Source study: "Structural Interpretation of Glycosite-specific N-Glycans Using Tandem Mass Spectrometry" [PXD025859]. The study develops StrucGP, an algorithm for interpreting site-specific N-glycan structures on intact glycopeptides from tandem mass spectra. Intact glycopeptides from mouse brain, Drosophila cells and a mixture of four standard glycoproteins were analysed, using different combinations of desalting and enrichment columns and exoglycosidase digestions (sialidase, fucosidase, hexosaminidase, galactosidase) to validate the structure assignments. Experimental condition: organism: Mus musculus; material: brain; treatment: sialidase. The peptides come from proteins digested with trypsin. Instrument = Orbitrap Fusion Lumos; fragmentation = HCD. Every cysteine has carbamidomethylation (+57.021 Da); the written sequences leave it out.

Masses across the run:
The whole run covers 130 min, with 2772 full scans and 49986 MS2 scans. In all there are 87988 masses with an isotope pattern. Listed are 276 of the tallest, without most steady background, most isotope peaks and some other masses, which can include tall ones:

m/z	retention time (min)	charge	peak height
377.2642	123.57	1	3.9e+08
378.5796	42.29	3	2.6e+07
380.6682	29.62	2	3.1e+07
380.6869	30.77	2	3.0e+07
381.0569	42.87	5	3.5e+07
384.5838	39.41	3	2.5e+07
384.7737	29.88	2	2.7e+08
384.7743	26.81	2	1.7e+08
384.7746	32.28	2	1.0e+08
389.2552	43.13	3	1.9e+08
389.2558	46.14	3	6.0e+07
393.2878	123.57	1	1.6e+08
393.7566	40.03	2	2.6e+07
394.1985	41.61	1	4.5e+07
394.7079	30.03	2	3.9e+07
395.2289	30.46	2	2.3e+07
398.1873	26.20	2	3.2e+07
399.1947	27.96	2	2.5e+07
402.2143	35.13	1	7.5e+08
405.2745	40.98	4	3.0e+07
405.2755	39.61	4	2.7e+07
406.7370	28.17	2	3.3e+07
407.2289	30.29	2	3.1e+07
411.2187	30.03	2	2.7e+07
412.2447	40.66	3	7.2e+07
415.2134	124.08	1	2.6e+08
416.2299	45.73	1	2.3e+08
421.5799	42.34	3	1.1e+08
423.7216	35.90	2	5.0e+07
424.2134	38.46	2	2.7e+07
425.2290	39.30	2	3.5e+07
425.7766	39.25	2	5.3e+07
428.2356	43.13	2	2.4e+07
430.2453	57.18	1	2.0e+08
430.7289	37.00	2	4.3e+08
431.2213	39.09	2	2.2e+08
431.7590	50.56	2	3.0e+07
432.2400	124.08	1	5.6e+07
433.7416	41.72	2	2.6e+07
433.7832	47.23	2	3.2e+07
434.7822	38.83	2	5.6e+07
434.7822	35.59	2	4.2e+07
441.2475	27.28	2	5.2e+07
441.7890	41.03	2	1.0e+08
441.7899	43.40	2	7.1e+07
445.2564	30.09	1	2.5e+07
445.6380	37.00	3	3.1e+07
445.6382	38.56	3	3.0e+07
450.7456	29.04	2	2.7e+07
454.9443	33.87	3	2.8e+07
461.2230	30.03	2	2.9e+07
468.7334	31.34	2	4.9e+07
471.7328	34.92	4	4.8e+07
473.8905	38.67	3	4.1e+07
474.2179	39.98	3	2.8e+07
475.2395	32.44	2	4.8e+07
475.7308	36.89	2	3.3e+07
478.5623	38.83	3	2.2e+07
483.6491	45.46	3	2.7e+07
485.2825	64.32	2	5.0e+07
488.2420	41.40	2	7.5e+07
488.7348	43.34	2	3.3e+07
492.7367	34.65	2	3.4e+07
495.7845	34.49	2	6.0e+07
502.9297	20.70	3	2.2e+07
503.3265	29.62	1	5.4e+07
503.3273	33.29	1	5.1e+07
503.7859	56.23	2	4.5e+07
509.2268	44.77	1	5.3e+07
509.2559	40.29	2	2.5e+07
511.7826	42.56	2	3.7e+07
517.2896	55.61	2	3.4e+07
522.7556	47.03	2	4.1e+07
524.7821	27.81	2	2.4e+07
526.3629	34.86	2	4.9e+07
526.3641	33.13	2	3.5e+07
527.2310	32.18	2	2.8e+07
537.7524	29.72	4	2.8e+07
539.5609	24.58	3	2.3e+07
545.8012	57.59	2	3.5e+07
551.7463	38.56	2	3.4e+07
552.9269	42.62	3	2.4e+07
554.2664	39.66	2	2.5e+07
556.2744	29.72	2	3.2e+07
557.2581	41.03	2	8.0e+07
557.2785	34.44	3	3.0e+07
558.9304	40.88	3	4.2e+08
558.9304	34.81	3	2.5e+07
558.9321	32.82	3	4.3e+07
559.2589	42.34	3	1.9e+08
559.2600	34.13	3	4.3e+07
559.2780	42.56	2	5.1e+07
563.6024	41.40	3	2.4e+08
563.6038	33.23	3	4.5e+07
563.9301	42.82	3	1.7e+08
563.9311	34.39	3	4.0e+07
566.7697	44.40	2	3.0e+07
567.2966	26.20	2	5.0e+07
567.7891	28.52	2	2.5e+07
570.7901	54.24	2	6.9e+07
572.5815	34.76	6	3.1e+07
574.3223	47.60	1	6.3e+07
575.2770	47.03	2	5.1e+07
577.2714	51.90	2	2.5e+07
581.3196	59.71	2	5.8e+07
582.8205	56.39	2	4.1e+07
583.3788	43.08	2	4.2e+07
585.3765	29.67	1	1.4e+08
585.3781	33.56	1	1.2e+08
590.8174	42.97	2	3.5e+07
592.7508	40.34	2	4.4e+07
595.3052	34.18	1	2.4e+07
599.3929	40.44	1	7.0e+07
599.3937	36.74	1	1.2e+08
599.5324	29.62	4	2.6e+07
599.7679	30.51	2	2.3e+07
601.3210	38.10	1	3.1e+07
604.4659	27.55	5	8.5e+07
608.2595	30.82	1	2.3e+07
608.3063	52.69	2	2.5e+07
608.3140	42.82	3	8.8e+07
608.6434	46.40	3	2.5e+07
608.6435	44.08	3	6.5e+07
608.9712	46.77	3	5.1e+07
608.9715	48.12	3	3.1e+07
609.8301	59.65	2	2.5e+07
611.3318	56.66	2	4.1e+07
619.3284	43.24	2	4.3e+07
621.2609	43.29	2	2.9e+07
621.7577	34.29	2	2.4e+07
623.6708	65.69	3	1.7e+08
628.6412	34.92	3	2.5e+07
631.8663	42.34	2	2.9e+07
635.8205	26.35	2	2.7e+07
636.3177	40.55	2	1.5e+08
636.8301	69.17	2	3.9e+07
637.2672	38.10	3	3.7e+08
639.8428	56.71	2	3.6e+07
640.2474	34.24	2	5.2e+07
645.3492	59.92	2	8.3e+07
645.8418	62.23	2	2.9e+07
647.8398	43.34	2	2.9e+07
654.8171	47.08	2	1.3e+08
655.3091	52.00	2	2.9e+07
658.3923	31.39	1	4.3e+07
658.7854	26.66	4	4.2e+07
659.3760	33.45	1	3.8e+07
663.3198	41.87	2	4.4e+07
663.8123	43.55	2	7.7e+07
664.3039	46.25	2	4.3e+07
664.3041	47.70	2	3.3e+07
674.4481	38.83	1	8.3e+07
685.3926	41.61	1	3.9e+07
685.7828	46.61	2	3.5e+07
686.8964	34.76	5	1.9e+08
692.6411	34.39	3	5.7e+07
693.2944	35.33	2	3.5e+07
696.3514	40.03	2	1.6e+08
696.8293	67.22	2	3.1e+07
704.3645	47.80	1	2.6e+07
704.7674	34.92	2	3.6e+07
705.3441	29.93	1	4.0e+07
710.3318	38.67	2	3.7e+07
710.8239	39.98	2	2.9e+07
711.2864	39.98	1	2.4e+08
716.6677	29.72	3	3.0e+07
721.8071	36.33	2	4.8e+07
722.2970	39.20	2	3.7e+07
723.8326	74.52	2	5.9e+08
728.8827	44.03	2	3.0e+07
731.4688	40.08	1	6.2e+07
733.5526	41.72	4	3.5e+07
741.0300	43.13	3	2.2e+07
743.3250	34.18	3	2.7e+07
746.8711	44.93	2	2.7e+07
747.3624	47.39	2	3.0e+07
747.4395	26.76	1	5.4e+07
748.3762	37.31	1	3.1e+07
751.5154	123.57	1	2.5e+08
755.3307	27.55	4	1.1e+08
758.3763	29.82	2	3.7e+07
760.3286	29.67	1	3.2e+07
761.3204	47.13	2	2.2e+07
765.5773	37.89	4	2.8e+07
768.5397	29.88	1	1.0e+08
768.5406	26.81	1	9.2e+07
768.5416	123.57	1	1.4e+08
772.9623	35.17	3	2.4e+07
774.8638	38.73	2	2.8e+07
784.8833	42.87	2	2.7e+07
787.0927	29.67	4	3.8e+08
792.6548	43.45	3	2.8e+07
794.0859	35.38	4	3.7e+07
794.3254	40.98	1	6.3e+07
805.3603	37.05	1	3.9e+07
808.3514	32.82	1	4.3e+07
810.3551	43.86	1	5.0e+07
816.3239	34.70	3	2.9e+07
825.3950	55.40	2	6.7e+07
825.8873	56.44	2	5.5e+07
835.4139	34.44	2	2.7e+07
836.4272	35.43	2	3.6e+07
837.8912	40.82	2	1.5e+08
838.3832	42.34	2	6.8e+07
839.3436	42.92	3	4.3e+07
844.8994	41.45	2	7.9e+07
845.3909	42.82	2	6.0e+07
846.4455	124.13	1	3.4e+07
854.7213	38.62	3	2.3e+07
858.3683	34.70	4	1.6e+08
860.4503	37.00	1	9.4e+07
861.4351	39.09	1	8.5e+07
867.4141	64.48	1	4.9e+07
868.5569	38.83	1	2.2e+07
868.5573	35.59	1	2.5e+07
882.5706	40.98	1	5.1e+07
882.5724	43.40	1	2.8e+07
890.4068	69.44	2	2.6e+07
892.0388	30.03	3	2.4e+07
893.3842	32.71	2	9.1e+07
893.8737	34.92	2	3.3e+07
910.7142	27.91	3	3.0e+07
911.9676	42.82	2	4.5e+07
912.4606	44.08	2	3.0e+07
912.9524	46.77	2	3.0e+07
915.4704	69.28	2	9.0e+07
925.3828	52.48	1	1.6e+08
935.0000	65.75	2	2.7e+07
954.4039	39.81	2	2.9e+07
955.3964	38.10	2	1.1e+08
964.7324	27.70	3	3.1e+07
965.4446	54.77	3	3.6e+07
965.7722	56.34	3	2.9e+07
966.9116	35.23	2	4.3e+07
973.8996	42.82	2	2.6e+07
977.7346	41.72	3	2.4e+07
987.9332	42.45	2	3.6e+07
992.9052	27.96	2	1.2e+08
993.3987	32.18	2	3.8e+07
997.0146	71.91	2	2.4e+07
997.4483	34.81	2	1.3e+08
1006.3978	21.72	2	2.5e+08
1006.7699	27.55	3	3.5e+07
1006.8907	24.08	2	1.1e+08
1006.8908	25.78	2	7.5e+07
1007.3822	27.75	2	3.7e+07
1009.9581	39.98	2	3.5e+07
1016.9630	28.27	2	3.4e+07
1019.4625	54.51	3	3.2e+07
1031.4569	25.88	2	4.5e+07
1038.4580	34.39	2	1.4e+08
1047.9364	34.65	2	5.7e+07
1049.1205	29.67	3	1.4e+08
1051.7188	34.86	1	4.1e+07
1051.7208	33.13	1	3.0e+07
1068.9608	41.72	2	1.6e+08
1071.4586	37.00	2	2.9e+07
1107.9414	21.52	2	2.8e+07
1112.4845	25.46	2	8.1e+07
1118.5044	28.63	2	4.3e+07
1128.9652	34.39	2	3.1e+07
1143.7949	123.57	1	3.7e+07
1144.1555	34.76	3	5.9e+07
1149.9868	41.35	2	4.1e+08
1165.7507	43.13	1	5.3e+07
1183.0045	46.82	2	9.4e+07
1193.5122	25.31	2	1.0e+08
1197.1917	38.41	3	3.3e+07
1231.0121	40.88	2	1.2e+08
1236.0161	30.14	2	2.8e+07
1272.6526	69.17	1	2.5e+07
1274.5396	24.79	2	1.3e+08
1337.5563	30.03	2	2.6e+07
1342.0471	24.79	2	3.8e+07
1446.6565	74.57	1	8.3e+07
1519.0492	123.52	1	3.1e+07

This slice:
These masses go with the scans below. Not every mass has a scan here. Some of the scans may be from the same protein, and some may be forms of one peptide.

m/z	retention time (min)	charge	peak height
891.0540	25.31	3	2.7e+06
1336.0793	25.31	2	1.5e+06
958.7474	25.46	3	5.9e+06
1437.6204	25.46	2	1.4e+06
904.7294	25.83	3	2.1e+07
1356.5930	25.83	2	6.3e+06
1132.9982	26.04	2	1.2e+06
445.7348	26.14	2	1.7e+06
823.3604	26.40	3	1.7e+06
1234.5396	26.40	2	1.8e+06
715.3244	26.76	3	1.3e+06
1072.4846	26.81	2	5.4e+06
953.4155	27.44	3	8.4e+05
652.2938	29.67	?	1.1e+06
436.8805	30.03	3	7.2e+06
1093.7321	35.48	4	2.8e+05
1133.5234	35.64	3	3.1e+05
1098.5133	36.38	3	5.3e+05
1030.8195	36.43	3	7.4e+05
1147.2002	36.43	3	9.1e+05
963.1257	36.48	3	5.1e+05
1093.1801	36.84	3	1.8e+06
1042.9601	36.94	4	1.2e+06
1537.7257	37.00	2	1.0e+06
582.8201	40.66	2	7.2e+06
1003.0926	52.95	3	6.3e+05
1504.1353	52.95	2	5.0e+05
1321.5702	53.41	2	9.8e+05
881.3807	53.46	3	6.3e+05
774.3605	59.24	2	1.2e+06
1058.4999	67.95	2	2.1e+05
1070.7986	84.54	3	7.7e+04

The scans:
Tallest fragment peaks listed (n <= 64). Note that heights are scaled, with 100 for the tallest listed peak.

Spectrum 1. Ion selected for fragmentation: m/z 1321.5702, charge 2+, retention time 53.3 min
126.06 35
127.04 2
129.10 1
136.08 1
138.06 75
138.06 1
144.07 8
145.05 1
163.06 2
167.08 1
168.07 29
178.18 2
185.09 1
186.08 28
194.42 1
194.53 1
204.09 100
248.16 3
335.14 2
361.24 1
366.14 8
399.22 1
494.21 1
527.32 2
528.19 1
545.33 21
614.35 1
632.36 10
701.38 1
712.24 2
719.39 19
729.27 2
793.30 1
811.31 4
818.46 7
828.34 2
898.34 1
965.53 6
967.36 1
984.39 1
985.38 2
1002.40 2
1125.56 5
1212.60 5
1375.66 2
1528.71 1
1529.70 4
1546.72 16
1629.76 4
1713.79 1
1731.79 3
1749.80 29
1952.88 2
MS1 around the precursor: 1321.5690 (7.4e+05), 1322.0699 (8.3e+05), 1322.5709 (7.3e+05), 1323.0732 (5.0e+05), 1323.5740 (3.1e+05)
Ranked matches:
1. GN(HexNAc3Hex3)YSCFVSSPSITK - fairly confident, 90%
Ions assigned: y1-H2O 129.10, imm. Y 136.08, HexNAc fragment oxonium 138.06, HexNAc fragment oxonium 144.07, int SP-H2O 167.08, HexNAc-2H2O oxonium 168.07, int SP 185.09, HexNAc-H2O oxonium 186.08, HexNAc oxonium 204.09, y2 248.16, b3 335.14, y3 361.24, HexHexNAc oxonium 366.14, int PSIT 399.22, int SCFV 494.21, y5-H2O 527.32, Hex2HexNAc oxonium 528.19, y5 545.33, y6-H2O 614.35, y6 632.36, y7-H2O 701.38, b6-NH3 712.24, y7 719.39, b6 729.27, b7-NH3 811.31, y8 818.46, b7 828.34, b8-NH3 898.34, y9 965.53, b9-H2O 984.39, b9-NH3 985.38, b9 1002.40, y10 1125.56, y11 1212.60, y12 1375.66, Y0 1546.72, Y1 1749.80, Y2 1952.88

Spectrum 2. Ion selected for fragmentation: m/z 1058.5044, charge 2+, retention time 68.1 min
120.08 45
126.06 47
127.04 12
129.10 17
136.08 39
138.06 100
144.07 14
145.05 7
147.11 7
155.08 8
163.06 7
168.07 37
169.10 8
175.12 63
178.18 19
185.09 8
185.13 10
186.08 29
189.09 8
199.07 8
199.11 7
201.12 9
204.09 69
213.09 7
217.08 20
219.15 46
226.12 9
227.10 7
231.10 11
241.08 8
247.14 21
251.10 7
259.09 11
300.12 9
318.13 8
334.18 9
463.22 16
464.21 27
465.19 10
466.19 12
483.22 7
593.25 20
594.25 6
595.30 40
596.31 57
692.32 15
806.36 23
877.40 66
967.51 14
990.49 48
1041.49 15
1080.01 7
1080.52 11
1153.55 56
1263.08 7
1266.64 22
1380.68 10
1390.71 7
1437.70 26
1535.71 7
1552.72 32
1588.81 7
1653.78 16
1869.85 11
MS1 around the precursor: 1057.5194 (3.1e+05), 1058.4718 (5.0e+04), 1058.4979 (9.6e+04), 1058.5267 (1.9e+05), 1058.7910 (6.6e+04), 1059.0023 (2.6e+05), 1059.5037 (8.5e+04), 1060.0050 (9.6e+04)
Ranked matches:
1. FVSQ(deam)TN(deam)GNLYIANVESSDR - fairly confident, 95%
Ions assigned: imm. F 120.08, imm. Y 136.08, y1 175.12, int IA 185.13, int SQ(deam)-CO 189.09, int SQ(deam)-H2O 199.07, int Q(deam)T-H2O 213.09, int SQ(deam) 217.08, a2 219.15, int Q(deam)T 231.10, b2 247.14, int SQ(deam)T-H2O 300.12, int SQ(deam)T 318.13, b3 334.18, b4 463.22, y4 464.21, y5 593.25, y6 692.32, y7 806.36, y8 877.40, y9 990.49, y10 1153.55, y11 1266.64, y12 1380.68, y13 1437.70, y14-NH3 1535.71, y14 1552.72, y15 1653.78, y17 1869.85

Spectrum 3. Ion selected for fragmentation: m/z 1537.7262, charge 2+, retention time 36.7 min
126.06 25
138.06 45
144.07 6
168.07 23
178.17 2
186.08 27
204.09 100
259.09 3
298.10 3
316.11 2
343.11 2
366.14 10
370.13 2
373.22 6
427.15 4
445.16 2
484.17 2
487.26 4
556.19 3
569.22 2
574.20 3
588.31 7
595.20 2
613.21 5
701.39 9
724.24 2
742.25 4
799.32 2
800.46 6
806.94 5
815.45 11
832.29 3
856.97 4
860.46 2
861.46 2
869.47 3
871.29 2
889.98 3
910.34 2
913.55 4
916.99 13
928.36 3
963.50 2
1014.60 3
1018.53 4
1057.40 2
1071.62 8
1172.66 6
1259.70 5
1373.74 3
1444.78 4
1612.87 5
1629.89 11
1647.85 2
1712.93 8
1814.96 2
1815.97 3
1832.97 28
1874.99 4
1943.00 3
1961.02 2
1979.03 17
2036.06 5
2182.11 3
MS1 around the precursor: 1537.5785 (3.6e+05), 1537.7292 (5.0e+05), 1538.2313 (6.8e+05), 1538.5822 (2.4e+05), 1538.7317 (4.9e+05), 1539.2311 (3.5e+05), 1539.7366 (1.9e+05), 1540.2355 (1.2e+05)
Ranked matches:
1. GKAN(HexNAc4Hex3Fuc1)STGTLVITNPTR - fairly confident, 90%
Ions assigned: HexNAc fragment oxonium 138.06, HexNAc fragment oxonium 144.07, HexNAc-2H2O oxonium 168.07, HexNAc-H2O oxonium 186.08, HexNAc oxonium 204.09, HexHexNAc oxonium 366.14, y3 373.22, y4 487.26, y5 588.31, y6 701.39, y7 800.46, Y0^2+ 815.45, y8 913.55, Y1^2+ 916.99, y9 1014.60, Y2^2+ 1018.53, y10 1071.62, y11 1172.66, y12 1259.70, y13 1373.74, y14 1444.78, Y0 1629.89, Y1 1832.97, Y1+Fuc 1979.03, Y2 2036.06, Y2+Fuc 2182.11

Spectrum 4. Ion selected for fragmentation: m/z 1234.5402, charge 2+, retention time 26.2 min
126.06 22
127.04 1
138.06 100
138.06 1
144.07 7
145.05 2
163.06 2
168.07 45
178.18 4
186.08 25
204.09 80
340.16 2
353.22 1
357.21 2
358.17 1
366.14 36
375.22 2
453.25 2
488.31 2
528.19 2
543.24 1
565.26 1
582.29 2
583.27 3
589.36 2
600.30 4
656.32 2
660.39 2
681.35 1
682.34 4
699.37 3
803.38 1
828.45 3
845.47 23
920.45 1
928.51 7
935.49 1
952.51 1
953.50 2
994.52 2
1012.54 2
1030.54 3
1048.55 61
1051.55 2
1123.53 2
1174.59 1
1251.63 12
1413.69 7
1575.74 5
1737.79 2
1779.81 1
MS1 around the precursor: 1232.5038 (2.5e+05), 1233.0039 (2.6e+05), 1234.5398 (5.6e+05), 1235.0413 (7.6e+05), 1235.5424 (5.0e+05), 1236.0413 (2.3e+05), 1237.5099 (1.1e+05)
Ranked matches:
1. ANATIEVK with an N-glycan of about 1623 Da, composition not settled - fairly confident, 90%
Ions assigned: HexNAc fragment oxonium 138.06, HexNAc fragment oxonium 144.07, HexNAc-2H2O oxonium 168.07, HexNAc-H2O oxonium 186.08, HexNAc oxonium 204.09, b4-H2O 340.16, y3-H2O 357.21, b4 358.17, HexHexNAc oxonium 366.14, y3 375.22, b5-H2O 453.25, y4 488.31, Hex2HexNAc oxonium 528.19, b6-H2O 582.29, b6-NH3 583.27, y5 589.36, b6 600.30, y6 660.39, b7-H2O 681.35, b7-NH3 682.34, b7 699.37, Y0 845.47, Y1 1048.55, Y2 1251.63, Y3 1413.69, Y4 1575.74, Y5 1737.79

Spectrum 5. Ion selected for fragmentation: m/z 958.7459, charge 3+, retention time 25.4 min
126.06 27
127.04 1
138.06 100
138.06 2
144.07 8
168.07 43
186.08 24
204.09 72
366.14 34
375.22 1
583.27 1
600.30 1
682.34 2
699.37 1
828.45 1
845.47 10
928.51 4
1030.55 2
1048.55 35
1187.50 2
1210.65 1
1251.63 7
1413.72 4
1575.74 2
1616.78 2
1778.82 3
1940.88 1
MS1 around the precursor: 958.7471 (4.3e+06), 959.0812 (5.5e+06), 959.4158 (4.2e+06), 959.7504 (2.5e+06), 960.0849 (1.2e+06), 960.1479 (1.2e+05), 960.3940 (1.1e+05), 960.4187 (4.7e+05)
Ranked matches:
1. AN(HexNAc6Hex5)ATIEVK - fairly confident, 90%
Ions assigned: HexNAc fragment oxonium 138.06, HexNAc fragment oxonium 144.07, HexNAc-2H2O oxonium 168.07, HexNAc-H2O oxonium 186.08, HexNAc oxonium 204.09, HexHexNAc oxonium 366.14, y3 375.22, b6-NH3 583.27, b6 600.30, b7-NH3 682.34, b7 699.37, Y0 845.47, Y1 1048.55, Y2 1251.63, Y4 1575.74

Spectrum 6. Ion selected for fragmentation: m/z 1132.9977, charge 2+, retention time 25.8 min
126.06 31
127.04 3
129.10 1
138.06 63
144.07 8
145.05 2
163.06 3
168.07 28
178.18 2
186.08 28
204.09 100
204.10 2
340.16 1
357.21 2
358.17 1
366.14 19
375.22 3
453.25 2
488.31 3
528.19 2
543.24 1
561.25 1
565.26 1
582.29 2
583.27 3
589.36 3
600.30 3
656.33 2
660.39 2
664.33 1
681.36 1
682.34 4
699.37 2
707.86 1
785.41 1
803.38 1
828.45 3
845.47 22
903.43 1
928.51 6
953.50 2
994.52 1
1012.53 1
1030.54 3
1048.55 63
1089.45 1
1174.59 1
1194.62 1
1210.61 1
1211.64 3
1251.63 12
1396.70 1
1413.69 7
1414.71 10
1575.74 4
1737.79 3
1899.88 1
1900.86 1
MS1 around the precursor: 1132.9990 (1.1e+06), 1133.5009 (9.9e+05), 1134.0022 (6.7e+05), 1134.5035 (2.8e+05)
Ranked matches:
1. ANATIEVK, glycosylated (about 1420 Da of glycan, composition uncertain) - fairly confident, 90%
Ions assigned: y1-H2O 129.10, HexNAc fragment oxonium 138.06, HexNAc fragment oxonium 144.07, HexNAc-2H2O oxonium 168.07, HexNAc-H2O oxonium 186.08, HexNAc oxonium 204.09, b4-H2O 340.16, y3-H2O 357.21, b4 358.17, HexHexNAc oxonium 366.14, y3 375.22, b5-H2O 453.25, y4 488.31, Hex2HexNAc oxonium 528.19, b6-H2O 582.29, b6-NH3 583.27, y5 589.36, b6 600.30, y6 660.39, b7-H2O 681.36, b7-NH3 682.34, b7 699.37, Y0 845.47, Y1 1048.55, Y2 1251.63, Y3 1413.69, Y4 1575.74, Y5 1737.79

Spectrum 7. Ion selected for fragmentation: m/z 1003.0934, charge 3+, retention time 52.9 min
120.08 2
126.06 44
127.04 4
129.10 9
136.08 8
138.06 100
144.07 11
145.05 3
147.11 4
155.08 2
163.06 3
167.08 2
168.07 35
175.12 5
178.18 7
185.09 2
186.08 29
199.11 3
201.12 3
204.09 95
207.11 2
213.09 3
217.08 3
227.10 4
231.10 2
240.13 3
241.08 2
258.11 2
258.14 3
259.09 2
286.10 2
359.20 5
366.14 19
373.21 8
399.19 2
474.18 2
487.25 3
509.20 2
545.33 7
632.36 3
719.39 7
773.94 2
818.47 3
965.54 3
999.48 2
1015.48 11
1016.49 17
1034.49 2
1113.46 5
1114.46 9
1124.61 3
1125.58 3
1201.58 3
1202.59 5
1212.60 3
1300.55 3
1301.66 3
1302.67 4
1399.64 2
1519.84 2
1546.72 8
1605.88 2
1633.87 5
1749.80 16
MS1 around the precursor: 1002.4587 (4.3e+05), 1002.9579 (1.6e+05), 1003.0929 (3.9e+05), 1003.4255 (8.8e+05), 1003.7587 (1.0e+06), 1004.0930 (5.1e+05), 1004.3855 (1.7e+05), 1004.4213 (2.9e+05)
Ranked matches:
1. GN(HexNAc4Hex4)YSCFVSSPSITK - fairly confident, 90%
Ions assigned: imm. F 120.08, y1-H2O 129.10, imm. Y 136.08, HexNAc fragment oxonium 138.06, HexNAc fragment oxonium 144.07, y1 147.11, int SP-H2O 167.08, HexNAc-2H2O oxonium 168.07, int SP 185.09, HexNAc-H2O oxonium 186.08, int SI 201.12, HexNAc oxonium 204.09, HexHexNAc oxonium 366.14, y5 545.33, y6 632.36, y7 719.39, y8 818.47, y9 965.54, y10 1125.58, y11 1212.60, Y0 1546.72, Y1 1749.80

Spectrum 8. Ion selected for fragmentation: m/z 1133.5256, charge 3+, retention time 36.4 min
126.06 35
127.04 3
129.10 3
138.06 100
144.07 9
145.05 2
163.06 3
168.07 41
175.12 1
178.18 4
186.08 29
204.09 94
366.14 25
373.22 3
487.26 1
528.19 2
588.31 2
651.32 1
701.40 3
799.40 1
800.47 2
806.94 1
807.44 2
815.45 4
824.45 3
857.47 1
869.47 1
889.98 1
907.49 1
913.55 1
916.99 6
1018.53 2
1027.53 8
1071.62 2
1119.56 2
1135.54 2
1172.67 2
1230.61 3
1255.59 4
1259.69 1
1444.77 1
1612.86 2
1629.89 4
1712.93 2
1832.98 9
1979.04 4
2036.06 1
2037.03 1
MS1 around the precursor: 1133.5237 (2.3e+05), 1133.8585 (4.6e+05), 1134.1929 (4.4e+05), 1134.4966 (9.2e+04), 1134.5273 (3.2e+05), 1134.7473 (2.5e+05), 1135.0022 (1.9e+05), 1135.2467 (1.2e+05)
Ranked matches:
1. GKANSTGTLVITNPTR plus an N-glycan near 1769 Da; its composition is open - fairly confident, 90%
Ions assigned: HexNAc fragment oxonium 138.06, HexNAc fragment oxonium 144.07, HexNAc-2H2O oxonium 168.07, y1 175.12, HexNAc-H2O oxonium 186.08, HexNAc oxonium 204.09, HexHexNAc oxonium 366.14, y3 373.22, y4 487.26, Hex2HexNAc oxonium 528.19, y5 588.31, y6 701.40, y7 800.47, Y0^2+ 815.45, y8 913.55, Y1^2+ 916.99, Y2^2+ 1018.53, y10 1071.62, y11 1172.67, y12 1259.69, y14 1444.77, Y0 1629.89, Y1 1832.98, Y1+Fuc 1979.04, Y2 2036.06

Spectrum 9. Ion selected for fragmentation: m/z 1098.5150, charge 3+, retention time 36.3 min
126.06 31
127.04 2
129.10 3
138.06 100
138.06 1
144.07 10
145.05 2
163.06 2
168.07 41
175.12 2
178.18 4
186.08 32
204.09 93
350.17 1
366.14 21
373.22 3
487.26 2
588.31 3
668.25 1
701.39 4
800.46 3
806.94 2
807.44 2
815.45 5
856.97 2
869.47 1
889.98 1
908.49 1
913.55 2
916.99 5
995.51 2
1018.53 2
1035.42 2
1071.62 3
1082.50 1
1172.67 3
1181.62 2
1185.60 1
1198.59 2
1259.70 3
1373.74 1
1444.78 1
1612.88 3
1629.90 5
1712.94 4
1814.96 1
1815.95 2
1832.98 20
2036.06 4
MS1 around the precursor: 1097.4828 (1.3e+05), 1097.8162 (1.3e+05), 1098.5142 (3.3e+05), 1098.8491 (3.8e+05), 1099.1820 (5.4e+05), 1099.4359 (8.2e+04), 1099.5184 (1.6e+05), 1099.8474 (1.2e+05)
Ranked matches:
1. GKANSTGTLVITNPTR with an N-glycan of about 1664 Da, composition not settled - fairly confident, 90%
Ions assigned: HexNAc fragment oxonium 138.06, HexNAc fragment oxonium 144.07, HexNAc-2H2O oxonium 168.07, y1 175.12, HexNAc-H2O oxonium 186.08, HexNAc oxonium 204.09, b8-H2O^2+ 350.17, HexHexNAc oxonium 366.14, y3 373.22, y4 487.26, y5 588.31, y6 701.39, y7 800.46, Y0^2+ 815.45, y8 913.55, Y1^2+ 916.99, Y2^2+ 1018.53, y10 1071.62, y11 1172.67, y12 1259.70, y13 1373.74, y14 1444.78, Y0 1629.90, Y1 1832.98, Y2 2036.06

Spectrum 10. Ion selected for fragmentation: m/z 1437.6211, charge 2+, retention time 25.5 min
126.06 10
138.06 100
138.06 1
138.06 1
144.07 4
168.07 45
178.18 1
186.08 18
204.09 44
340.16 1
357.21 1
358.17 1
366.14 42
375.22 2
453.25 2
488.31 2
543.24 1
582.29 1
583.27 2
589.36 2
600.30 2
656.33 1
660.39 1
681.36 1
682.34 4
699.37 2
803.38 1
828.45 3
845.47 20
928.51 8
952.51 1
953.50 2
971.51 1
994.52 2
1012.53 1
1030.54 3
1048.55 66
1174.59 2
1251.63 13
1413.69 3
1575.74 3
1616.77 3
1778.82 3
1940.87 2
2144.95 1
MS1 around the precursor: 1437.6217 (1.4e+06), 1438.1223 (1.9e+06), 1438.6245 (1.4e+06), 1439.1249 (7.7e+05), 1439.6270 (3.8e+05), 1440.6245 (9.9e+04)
Ranked matches:
1. ANATIEVK carrying about 2029 Da of N-glycan of unsettled composition - fairly confident, 90%
Ions assigned: HexNAc fragment oxonium 138.06, HexNAc fragment oxonium 144.07, HexNAc-2H2O oxonium 168.07, HexNAc-H2O oxonium 186.08, HexNAc oxonium 204.09, b4-H2O 340.16, y3-H2O 357.21, b4 358.17, HexHexNAc oxonium 366.14, y3 375.22, b5-H2O 453.25, y4 488.31, b6-H2O 582.29, b6-NH3 583.27, y5 589.36, b6 600.30, y6 660.39, b7-H2O 681.36, b7-NH3 682.34, b7 699.37, Y0 845.47, Y1 1048.55, Y2 1251.63, Y3 1413.69, Y4 1575.74

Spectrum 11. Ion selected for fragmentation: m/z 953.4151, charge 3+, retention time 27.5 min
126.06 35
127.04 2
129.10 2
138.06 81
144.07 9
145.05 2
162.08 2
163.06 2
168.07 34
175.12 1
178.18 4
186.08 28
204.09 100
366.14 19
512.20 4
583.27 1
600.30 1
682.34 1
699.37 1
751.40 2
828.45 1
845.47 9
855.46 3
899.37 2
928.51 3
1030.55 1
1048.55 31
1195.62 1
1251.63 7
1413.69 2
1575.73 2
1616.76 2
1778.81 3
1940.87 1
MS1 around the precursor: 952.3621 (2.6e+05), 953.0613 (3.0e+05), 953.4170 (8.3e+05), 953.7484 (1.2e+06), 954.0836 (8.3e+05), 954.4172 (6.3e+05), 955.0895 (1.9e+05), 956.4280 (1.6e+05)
Ranked matches:
1. AN(HexNAc6Hex4Fuc1)ATIEVK - fairly confident, 90%
Ions assigned: y1-H2O 129.10, HexNAc fragment oxonium 138.06, HexNAc fragment oxonium 144.07, HexNAc-2H2O oxonium 168.07, HexNAc-H2O oxonium 186.08, HexNAc oxonium 204.09, HexHexNAc oxonium 366.14, HexHexNAcFuc oxonium 512.20, b6-NH3 583.27, b6 600.30, b7-NH3 682.34, b7 699.37, Y0 845.47, Y1 1048.55, Y2 1251.63, Y3 1413.69, Y4 1575.73

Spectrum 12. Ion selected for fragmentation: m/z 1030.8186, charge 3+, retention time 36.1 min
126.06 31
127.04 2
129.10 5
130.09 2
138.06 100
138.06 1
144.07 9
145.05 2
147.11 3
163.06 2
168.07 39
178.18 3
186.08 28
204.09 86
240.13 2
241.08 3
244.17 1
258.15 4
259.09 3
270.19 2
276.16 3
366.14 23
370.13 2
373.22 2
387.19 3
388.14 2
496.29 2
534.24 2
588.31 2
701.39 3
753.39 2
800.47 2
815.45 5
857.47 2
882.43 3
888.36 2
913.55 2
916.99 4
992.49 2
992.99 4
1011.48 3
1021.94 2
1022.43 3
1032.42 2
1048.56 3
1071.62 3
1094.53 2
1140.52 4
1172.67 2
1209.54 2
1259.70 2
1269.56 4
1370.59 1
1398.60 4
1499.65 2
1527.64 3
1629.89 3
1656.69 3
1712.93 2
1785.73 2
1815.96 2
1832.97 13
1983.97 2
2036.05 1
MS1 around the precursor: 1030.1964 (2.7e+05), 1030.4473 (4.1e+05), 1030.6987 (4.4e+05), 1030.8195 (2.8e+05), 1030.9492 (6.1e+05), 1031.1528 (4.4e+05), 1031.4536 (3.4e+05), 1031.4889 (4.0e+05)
Ranked matches:
1. GKAN(HexNAc4Hex4)STGTLVITNPTR - fairly confident, 90%
Ions assigned: HexNAc fragment oxonium 138.06, HexNAc fragment oxonium 144.07, HexNAc-2H2O oxonium 168.07, HexNAc-H2O oxonium 186.08, HexNAc oxonium 204.09, b3-NH3 240.13, HexHexNAc oxonium 366.14, y3 373.22, y5 588.31, y6 701.39, y7 800.47, Y0^2+ 815.45, y8 913.55, Y1^2+ 916.99, y10 1071.62, y11 1172.67, y12 1259.70, Y0 1629.89, Y1 1832.97, Y2 2036.05

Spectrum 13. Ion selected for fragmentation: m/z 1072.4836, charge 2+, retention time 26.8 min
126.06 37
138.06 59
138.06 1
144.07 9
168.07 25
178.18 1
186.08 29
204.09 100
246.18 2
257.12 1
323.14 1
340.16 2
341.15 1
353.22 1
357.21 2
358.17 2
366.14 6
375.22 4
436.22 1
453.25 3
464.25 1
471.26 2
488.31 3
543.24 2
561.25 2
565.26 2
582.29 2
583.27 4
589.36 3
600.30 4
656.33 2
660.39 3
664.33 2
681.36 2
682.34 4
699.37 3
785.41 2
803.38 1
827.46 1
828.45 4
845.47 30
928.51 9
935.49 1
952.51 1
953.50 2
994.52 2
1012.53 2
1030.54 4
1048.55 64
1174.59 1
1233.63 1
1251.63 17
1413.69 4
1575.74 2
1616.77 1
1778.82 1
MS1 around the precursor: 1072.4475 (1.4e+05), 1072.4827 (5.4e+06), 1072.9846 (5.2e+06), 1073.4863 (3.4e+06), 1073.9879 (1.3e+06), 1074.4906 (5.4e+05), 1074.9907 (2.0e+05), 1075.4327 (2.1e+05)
Ranked matches:
1. AN(HexNAc4Hex3)ATIEVK - fairly confident, 90%
Ions assigned: HexNAc fragment oxonium 138.06, HexNAc fragment oxonium 144.07, HexNAc-2H2O oxonium 168.07, HexNAc-H2O oxonium 186.08, HexNAc oxonium 204.09, y2 246.18, b3 257.12, b4-H2O 340.16, b4-NH3 341.15, y3-H2O 357.21, b4 358.17, HexHexNAc oxonium 366.14, y3 375.22, b5-H2O 453.25, b5 471.26, y4 488.31, b6-H2O 582.29, b6-NH3 583.27, y5 589.36, b6 600.30, y6 660.39, b7-H2O 681.36, b7-NH3 682.34, b7 699.37, Y0 845.47, Y1 1048.55, Y2 1251.63, Y3 1413.69, Y4 1575.74

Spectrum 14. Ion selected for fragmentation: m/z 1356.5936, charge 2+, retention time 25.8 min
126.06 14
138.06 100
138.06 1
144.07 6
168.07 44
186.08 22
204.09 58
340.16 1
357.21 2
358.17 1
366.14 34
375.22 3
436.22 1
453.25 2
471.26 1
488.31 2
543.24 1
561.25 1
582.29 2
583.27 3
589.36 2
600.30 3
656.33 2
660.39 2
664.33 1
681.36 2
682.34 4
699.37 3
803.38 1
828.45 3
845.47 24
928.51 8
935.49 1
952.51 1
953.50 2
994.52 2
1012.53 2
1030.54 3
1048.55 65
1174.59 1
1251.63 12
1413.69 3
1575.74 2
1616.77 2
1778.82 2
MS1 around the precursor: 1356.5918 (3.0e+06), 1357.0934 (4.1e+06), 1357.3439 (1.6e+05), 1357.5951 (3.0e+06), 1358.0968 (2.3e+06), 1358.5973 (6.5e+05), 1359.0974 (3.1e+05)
Ranked matches:
1. ANATIEVK carrying about 1867 Da of N-glycan of unsettled composition - fairly confident, 90%
Ions assigned: HexNAc fragment oxonium 138.06, HexNAc fragment oxonium 144.07, HexNAc-2H2O oxonium 168.07, HexNAc-H2O oxonium 186.08, HexNAc oxonium 204.09, b4-H2O 340.16, y3-H2O 357.21, b4 358.17, HexHexNAc oxonium 366.14, y3 375.22, b5-H2O 453.25, b5 471.26, y4 488.31, b6-H2O 582.29, b6-NH3 583.27, y5 589.36, b6 600.30, y6 660.39, b7-H2O 681.36, b7-NH3 682.34, b7 699.37, Y0 845.47, Y1 1048.55, Y2 1251.63, Y3 1413.69, Y4 1575.74

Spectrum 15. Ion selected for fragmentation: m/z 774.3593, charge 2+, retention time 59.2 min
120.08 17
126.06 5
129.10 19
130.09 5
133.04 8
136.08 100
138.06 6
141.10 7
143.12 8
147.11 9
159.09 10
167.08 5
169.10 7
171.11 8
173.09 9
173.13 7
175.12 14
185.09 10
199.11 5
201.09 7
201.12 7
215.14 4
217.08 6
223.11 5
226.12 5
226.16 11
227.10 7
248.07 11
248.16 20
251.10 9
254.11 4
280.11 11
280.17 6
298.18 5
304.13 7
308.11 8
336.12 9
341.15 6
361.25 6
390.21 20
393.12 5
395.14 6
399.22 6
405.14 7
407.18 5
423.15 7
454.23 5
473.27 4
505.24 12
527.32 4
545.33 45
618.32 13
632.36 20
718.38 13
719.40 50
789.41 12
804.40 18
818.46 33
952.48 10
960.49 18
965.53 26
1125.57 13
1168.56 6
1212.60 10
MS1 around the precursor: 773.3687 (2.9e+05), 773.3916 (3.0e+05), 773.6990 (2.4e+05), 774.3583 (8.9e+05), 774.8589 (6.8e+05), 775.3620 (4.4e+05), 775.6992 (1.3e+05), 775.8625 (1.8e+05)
Ranked matches:
1. GN(deam)YSCFVSSPSITK - confident, 98%
Ions assigned: imm. F 120.08, y1-H2O 129.10, y1-NH3 130.09, imm. C(cam) 133.04, imm. Y 136.08, y1 147.11, int SP-H2O 167.08, int SI-CO 173.13, int SP 185.09, int SI 201.12, int IT 215.14, int YS-CO 223.11, int SC 248.07, y2 248.16, int YS 251.10, int CF-CO 280.11, int PSI-H2O 280.17, int PSI 298.18, int CF 308.11, b3 336.12, y3 361.25, int SCF 395.14, int PSIT 399.22, b4-H2O 405.14, int CFV 407.18, b4 423.15, y5-H2O 527.32, y5 545.33, y6 632.36, y7 719.40, y8 818.46, y9 965.53, y10 1125.57, y11 1212.60

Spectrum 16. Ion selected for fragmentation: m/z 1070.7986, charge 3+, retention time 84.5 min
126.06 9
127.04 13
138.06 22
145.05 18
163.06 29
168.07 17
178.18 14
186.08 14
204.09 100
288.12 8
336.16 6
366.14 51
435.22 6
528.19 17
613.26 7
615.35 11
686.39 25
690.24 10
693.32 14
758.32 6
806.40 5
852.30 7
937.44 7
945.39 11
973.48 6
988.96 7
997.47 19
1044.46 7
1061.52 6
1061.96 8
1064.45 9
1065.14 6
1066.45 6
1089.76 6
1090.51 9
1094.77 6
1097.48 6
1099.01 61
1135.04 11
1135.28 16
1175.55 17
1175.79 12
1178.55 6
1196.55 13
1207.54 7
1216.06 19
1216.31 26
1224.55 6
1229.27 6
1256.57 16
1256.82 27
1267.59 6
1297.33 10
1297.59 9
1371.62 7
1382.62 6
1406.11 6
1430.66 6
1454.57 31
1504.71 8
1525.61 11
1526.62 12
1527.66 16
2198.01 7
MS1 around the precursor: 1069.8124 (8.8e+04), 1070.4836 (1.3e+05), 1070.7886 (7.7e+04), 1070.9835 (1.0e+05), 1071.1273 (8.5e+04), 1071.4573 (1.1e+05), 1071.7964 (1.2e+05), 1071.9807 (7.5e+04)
Ranked matches:
1. TYAVYDLFDTAMINNSR carrying about 1216 Da of N-glycan of unsettled composition - fairly confident, 90%
Ions assigned: HexNAc fragment oxonium 138.06, HexNAc-2H2O oxonium 168.07, HexNAc-H2O oxonium 186.08, HexNAc oxonium 204.09, int DTA 288.12, b3 336.16, HexHexNAc oxonium 366.14, b4 435.22, Hex2HexNAc oxonium 528.19, b8 973.48, Y0^2+ 997.47, Y1^2+ 1099.01, b13 1504.71

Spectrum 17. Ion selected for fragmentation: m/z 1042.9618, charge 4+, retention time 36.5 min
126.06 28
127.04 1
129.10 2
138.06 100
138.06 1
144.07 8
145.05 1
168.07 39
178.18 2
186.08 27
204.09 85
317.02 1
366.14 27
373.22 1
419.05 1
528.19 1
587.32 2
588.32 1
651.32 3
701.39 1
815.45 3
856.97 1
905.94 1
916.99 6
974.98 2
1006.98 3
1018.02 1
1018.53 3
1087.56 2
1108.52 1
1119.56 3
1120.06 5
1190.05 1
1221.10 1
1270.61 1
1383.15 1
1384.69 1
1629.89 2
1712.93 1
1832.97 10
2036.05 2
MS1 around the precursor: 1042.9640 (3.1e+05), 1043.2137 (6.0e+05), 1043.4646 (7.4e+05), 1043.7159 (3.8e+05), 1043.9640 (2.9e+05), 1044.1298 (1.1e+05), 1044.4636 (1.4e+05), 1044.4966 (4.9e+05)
Ranked matches:
1. GKANSTGTLVITNPTR carrying about 2538 Da of N-glycan of unsettled composition, taking the precursor as the M+1 isotope peak - fairly confident, 90%
Ions assigned: HexNAc fragment oxonium 138.06, HexNAc fragment oxonium 144.07, HexNAc-2H2O oxonium 168.07, HexNAc-H2O oxonium 186.08, HexNAc oxonium 204.09, HexHexNAc oxonium 366.14, y3 373.22, Hex2HexNAc oxonium 528.19, y5 588.32, y6 701.39, Y0^2+ 815.45, Y1^2+ 916.99, Y2^2+ 1018.53, Y0 1629.89, Y1 1832.97, Y2 2036.05

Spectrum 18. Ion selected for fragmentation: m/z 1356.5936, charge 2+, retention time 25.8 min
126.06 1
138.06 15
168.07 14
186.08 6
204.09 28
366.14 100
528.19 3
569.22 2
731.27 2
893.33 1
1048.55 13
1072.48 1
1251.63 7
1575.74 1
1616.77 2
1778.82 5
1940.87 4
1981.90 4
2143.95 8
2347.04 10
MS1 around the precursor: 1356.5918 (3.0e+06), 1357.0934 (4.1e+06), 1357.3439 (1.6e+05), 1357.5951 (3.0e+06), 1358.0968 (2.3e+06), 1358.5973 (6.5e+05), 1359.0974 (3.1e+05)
Ranked matches: no peptide assigned

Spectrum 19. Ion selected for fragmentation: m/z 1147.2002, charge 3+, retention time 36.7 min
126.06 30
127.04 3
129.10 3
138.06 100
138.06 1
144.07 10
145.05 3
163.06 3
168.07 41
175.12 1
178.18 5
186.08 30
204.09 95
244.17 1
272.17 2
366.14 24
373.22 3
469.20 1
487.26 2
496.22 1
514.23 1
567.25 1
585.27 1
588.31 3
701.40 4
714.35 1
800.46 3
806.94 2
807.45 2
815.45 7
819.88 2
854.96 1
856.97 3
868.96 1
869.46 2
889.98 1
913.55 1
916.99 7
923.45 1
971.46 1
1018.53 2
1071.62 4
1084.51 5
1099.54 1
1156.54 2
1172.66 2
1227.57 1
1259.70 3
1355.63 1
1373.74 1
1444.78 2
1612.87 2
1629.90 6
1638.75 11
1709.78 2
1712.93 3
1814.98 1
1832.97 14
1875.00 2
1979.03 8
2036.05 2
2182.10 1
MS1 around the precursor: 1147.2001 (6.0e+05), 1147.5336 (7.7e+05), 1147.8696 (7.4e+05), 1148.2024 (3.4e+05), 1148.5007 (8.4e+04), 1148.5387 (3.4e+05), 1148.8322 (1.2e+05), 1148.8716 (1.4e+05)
Ranked matches:
1. GKANSTGTLVITNPTR with an N-glycan of about 1810 Da, composition not settled - fairly confident, 90%
Ions assigned: HexNAc fragment oxonium 138.06, HexNAc fragment oxonium 144.07, HexNAc-2H2O oxonium 168.07, y1 175.12, HexNAc-H2O oxonium 186.08, HexNAc oxonium 204.09, HexHexNAc oxonium 366.14, y3 373.22, y4 487.26, y5 588.31, y6 701.40, y7 800.46, Y0^2+ 815.45, y8 913.55, Y1^2+ 916.99, Y2^2+ 1018.53, y10 1071.62, y11 1172.66, y12 1259.70, y13 1373.74, y14 1444.78, Y0 1629.90, Y1 1832.97, Y1+Fuc 1979.03, Y2 2036.05, Y2+Fuc 2182.10

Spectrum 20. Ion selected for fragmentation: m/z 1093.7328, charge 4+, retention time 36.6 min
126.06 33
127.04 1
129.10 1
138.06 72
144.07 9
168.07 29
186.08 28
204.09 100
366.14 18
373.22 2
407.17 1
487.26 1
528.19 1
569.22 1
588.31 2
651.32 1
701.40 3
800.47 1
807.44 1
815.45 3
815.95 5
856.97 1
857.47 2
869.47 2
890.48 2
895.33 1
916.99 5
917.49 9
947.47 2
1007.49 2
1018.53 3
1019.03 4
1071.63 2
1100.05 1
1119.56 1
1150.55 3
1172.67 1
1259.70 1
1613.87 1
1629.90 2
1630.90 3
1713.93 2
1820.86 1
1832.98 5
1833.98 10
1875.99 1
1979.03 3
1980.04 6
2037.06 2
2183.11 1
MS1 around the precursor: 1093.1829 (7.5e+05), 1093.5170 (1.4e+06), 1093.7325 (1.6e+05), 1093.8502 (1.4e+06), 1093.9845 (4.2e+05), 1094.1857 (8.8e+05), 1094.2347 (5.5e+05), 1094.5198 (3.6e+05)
Ranked matches:
1. GKANSTGTLVITNPTR with an N-glycan of about 2741 Da, composition not settled, taking the precursor as the M+1 isotope peak - fairly confident, 90%
Ions assigned: HexNAc fragment oxonium 138.06, HexNAc fragment oxonium 144.07, HexNAc-2H2O oxonium 168.07, HexNAc-H2O oxonium 186.08, HexNAc oxonium 204.09, HexHexNAc oxonium 366.14, y3 373.22, y4 487.26, Hex2HexNAc oxonium 528.19, y5 588.31, y6 701.40, y7 800.47, Y0^2+ 815.45, Y0^2+ iso1 815.95, Y1^2+ 916.99, Y1^2+ iso1 917.49, Y2^2+ 1018.53, Y2^2+ iso1 1019.03, y10 1071.63, y11 1172.67, y12 1259.70, Y0 1629.90, Y0 iso1 1630.90, Y1 1832.98, Y1 iso1 1833.98, Y1+Fuc 1979.03, Y1+Fuc iso1 1980.04

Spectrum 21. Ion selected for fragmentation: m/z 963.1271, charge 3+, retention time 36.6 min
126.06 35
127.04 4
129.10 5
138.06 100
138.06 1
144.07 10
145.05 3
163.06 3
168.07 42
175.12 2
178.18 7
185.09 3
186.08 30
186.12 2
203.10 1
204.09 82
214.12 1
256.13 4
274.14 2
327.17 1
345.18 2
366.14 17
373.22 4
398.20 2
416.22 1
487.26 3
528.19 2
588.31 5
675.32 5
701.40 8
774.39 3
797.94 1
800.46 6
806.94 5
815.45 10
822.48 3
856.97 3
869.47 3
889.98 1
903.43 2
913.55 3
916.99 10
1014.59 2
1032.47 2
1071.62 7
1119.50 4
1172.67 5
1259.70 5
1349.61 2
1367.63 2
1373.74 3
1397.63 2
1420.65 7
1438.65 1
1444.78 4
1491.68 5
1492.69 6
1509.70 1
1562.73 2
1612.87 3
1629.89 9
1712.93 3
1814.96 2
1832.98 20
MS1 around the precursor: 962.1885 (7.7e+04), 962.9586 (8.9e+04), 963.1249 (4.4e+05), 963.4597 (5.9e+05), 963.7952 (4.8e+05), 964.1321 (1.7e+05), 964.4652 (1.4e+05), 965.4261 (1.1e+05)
Ranked matches:
1. GKANSTGTLVITNPTR carrying about 1257 Da of N-glycan of unsettled composition - fairly confident, 90%
Ions assigned: HexNAc fragment oxonium 138.06, HexNAc fragment oxonium 144.07, HexNAc-2H2O oxonium 168.07, y1 175.12, HexNAc-H2O oxonium 186.08, b2 186.12, HexNAc oxonium 204.09, HexHexNAc oxonium 366.14, y3 373.22, y4 487.26, Hex2HexNAc oxonium 528.19, y5 588.31, y6 701.40, y7 800.46, Y0^2+ 815.45, y8 913.55, Y1^2+ 916.99, y9 1014.59, y10 1071.62, y11 1172.67, y12 1259.70, y13 1373.74, y14 1444.78, Y0 1629.89, Y1 1832.98

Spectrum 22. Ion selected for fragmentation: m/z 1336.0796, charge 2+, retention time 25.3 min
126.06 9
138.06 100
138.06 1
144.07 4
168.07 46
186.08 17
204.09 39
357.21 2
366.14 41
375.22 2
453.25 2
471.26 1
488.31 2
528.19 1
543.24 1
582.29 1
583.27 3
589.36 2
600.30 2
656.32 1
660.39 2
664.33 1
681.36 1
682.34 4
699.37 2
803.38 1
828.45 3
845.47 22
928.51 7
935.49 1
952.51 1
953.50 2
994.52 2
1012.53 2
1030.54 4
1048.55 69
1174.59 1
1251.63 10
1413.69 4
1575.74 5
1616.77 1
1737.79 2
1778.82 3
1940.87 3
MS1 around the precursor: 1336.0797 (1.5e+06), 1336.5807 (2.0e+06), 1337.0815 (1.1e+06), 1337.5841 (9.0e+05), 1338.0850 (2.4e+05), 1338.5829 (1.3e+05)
Ranked matches:
1. AN(HexNAc5Hex5)ATIEVK - fairly confident, 90%
Ions assigned: HexNAc fragment oxonium 138.06, HexNAc fragment oxonium 144.07, HexNAc-2H2O oxonium 168.07, HexNAc-H2O oxonium 186.08, HexNAc oxonium 204.09, y3-H2O 357.21, HexHexNAc oxonium 366.14, y3 375.22, b5-H2O 453.25, b5 471.26, y4 488.31, Hex2HexNAc oxonium 528.19, b6-H2O 582.29, b6-NH3 583.27, y5 589.36, b6 600.30, y6 660.39, b7-H2O 681.36, b7-NH3 682.34, b7 699.37, Y0 845.47, Y1 1048.55, Y2 1251.63, Y3 1413.69, Y4 1575.74, Y5 1737.79

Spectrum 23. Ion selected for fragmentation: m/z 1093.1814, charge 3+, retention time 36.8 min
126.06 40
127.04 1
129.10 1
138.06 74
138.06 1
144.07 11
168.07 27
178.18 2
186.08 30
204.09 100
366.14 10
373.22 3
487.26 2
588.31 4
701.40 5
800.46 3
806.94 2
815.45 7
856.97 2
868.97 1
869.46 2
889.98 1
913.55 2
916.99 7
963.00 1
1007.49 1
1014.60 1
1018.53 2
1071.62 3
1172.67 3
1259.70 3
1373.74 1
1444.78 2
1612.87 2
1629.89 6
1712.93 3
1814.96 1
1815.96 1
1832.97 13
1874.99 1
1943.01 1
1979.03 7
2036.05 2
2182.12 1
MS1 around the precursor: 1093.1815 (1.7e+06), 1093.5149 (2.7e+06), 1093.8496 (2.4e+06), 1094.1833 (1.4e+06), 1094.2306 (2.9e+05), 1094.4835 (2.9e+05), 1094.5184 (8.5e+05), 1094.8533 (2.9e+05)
Ranked matches:
1. GKANSTGTLVITNPTR, glycosylated (about 1648 Da of glycan, composition uncertain) - fairly confident, 90%
Ions assigned: HexNAc fragment oxonium 138.06, HexNAc fragment oxonium 144.07, HexNAc-2H2O oxonium 168.07, HexNAc-H2O oxonium 186.08, HexNAc oxonium 204.09, HexHexNAc oxonium 366.14, y3 373.22, y4 487.26, y5 588.31, y6 701.40, y7 800.46, Y0^2+ 815.45, y8 913.55, Y1^2+ 916.99, y9 1014.60, Y2^2+ 1018.53, y10 1071.62, y11 1172.67, y12 1259.70, y13 1373.74, y14 1444.78, Y0 1629.89, Y1 1832.97, Y1+Fuc 1979.03, Y2 2036.05, Y2+Fuc 2182.12

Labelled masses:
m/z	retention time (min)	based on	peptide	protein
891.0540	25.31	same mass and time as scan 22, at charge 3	AN(HexNAc5Hex5)ATIEVK	Nptn
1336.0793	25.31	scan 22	AN(HexNAc5Hex5)ATIEVK	Nptn
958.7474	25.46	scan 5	AN(HexNAc6Hex5)ATIEVK	Nptn
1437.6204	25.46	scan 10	ANATIEVK, glycosylated (about 2029 Da of glycan, composition uncertain)	Nptn
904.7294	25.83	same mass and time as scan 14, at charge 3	ANATIEVK carrying about 1867 Da of N-glycan of unsettled composition	Nptn
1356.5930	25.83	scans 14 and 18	ANATIEVK, glycosylated (about 1867 Da of glycan, composition uncertain)	Nptn
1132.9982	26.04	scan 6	ANATIEVK carrying about 1420 Da of N-glycan of unsettled composition	Nptn
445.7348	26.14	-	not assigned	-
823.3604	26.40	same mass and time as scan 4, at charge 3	ANATIEVK, glycosylated (about 1623 Da of glycan, composition uncertain)	Nptn
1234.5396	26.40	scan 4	ANATIEVK plus an N-glycan near 1623 Da; its composition is open	Nptn
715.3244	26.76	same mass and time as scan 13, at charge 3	AN(HexNAc4Hex3)ATIEVK	Nptn
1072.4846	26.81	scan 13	AN(HexNAc4Hex3)ATIEVK	Nptn
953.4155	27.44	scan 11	AN(HexNAc6Hex4Fuc1)ATIEVK	Nptn
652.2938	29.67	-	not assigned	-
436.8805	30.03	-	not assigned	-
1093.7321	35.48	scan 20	GKANSTGTLVITNPTR, glycosylated (about 2741 Da of glycan, composition uncertain), taking the precursor as the M+1 isotope peak	Cntn1
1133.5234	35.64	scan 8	GKANSTGTLVITNPTR plus an N-glycan near 1769 Da; its composition is open	Cntn1
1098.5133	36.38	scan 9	GKANSTGTLVITNPTR, glycosylated (about 1664 Da of glycan, composition uncertain)	Cntn1
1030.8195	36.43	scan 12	GKAN(HexNAc4Hex4)STGTLVITNPTR	Cntn1
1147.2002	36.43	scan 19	GKANSTGTLVITNPTR carrying about 1810 Da of N-glycan of unsettled composition	Cntn1
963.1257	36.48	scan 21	GKANSTGTLVITNPTR with an N-glycan of about 1257 Da, composition not settled	Cntn1
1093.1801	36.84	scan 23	GKANSTGTLVITNPTR, glycosylated (about 1648 Da of glycan, composition uncertain)	Cntn1
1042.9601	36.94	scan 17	GKANSTGTLVITNPTR, glycosylated (about 2538 Da of glycan, composition uncertain), taking the precursor as the M+1 isotope peak	Cntn1
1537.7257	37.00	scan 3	GKAN(HexNAc4Hex3Fuc1)STGTLVITNPTR	Cntn1
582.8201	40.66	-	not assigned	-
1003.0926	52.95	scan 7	GN(HexNAc4Hex4)YSCFVSSPSITK	Cntn1
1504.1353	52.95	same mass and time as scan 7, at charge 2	GN(HexNAc4Hex4)YSCFVSSPSITK	Cntn1
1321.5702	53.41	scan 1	GN(HexNAc3Hex3)YSCFVSSPSITK	Cntn1
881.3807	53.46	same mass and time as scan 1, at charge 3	GN(HexNAc3Hex3)YSCFVSSPSITK	Cntn1
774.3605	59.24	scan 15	GN(deam)YSCFVSSPSITK	Cntn1
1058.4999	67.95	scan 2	FVSQ(deam)TN(deam)GNLYIANVESSDR	Cntn1
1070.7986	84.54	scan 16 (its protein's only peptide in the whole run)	TYAVYDLFDTAMINNSR carrying about 1216 Da of N-glycan of unsettled composition	Pigt (rests on one peptide)

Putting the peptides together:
- Scans 1, 2, 3, 7, 8, 9, 12, 15, 17, 19, 20, 21 and 23: 3 peptides of Contactin-1 (Cntn1, P12960). These scans cover residues 188-220 and 491-506 of its 1020 residues.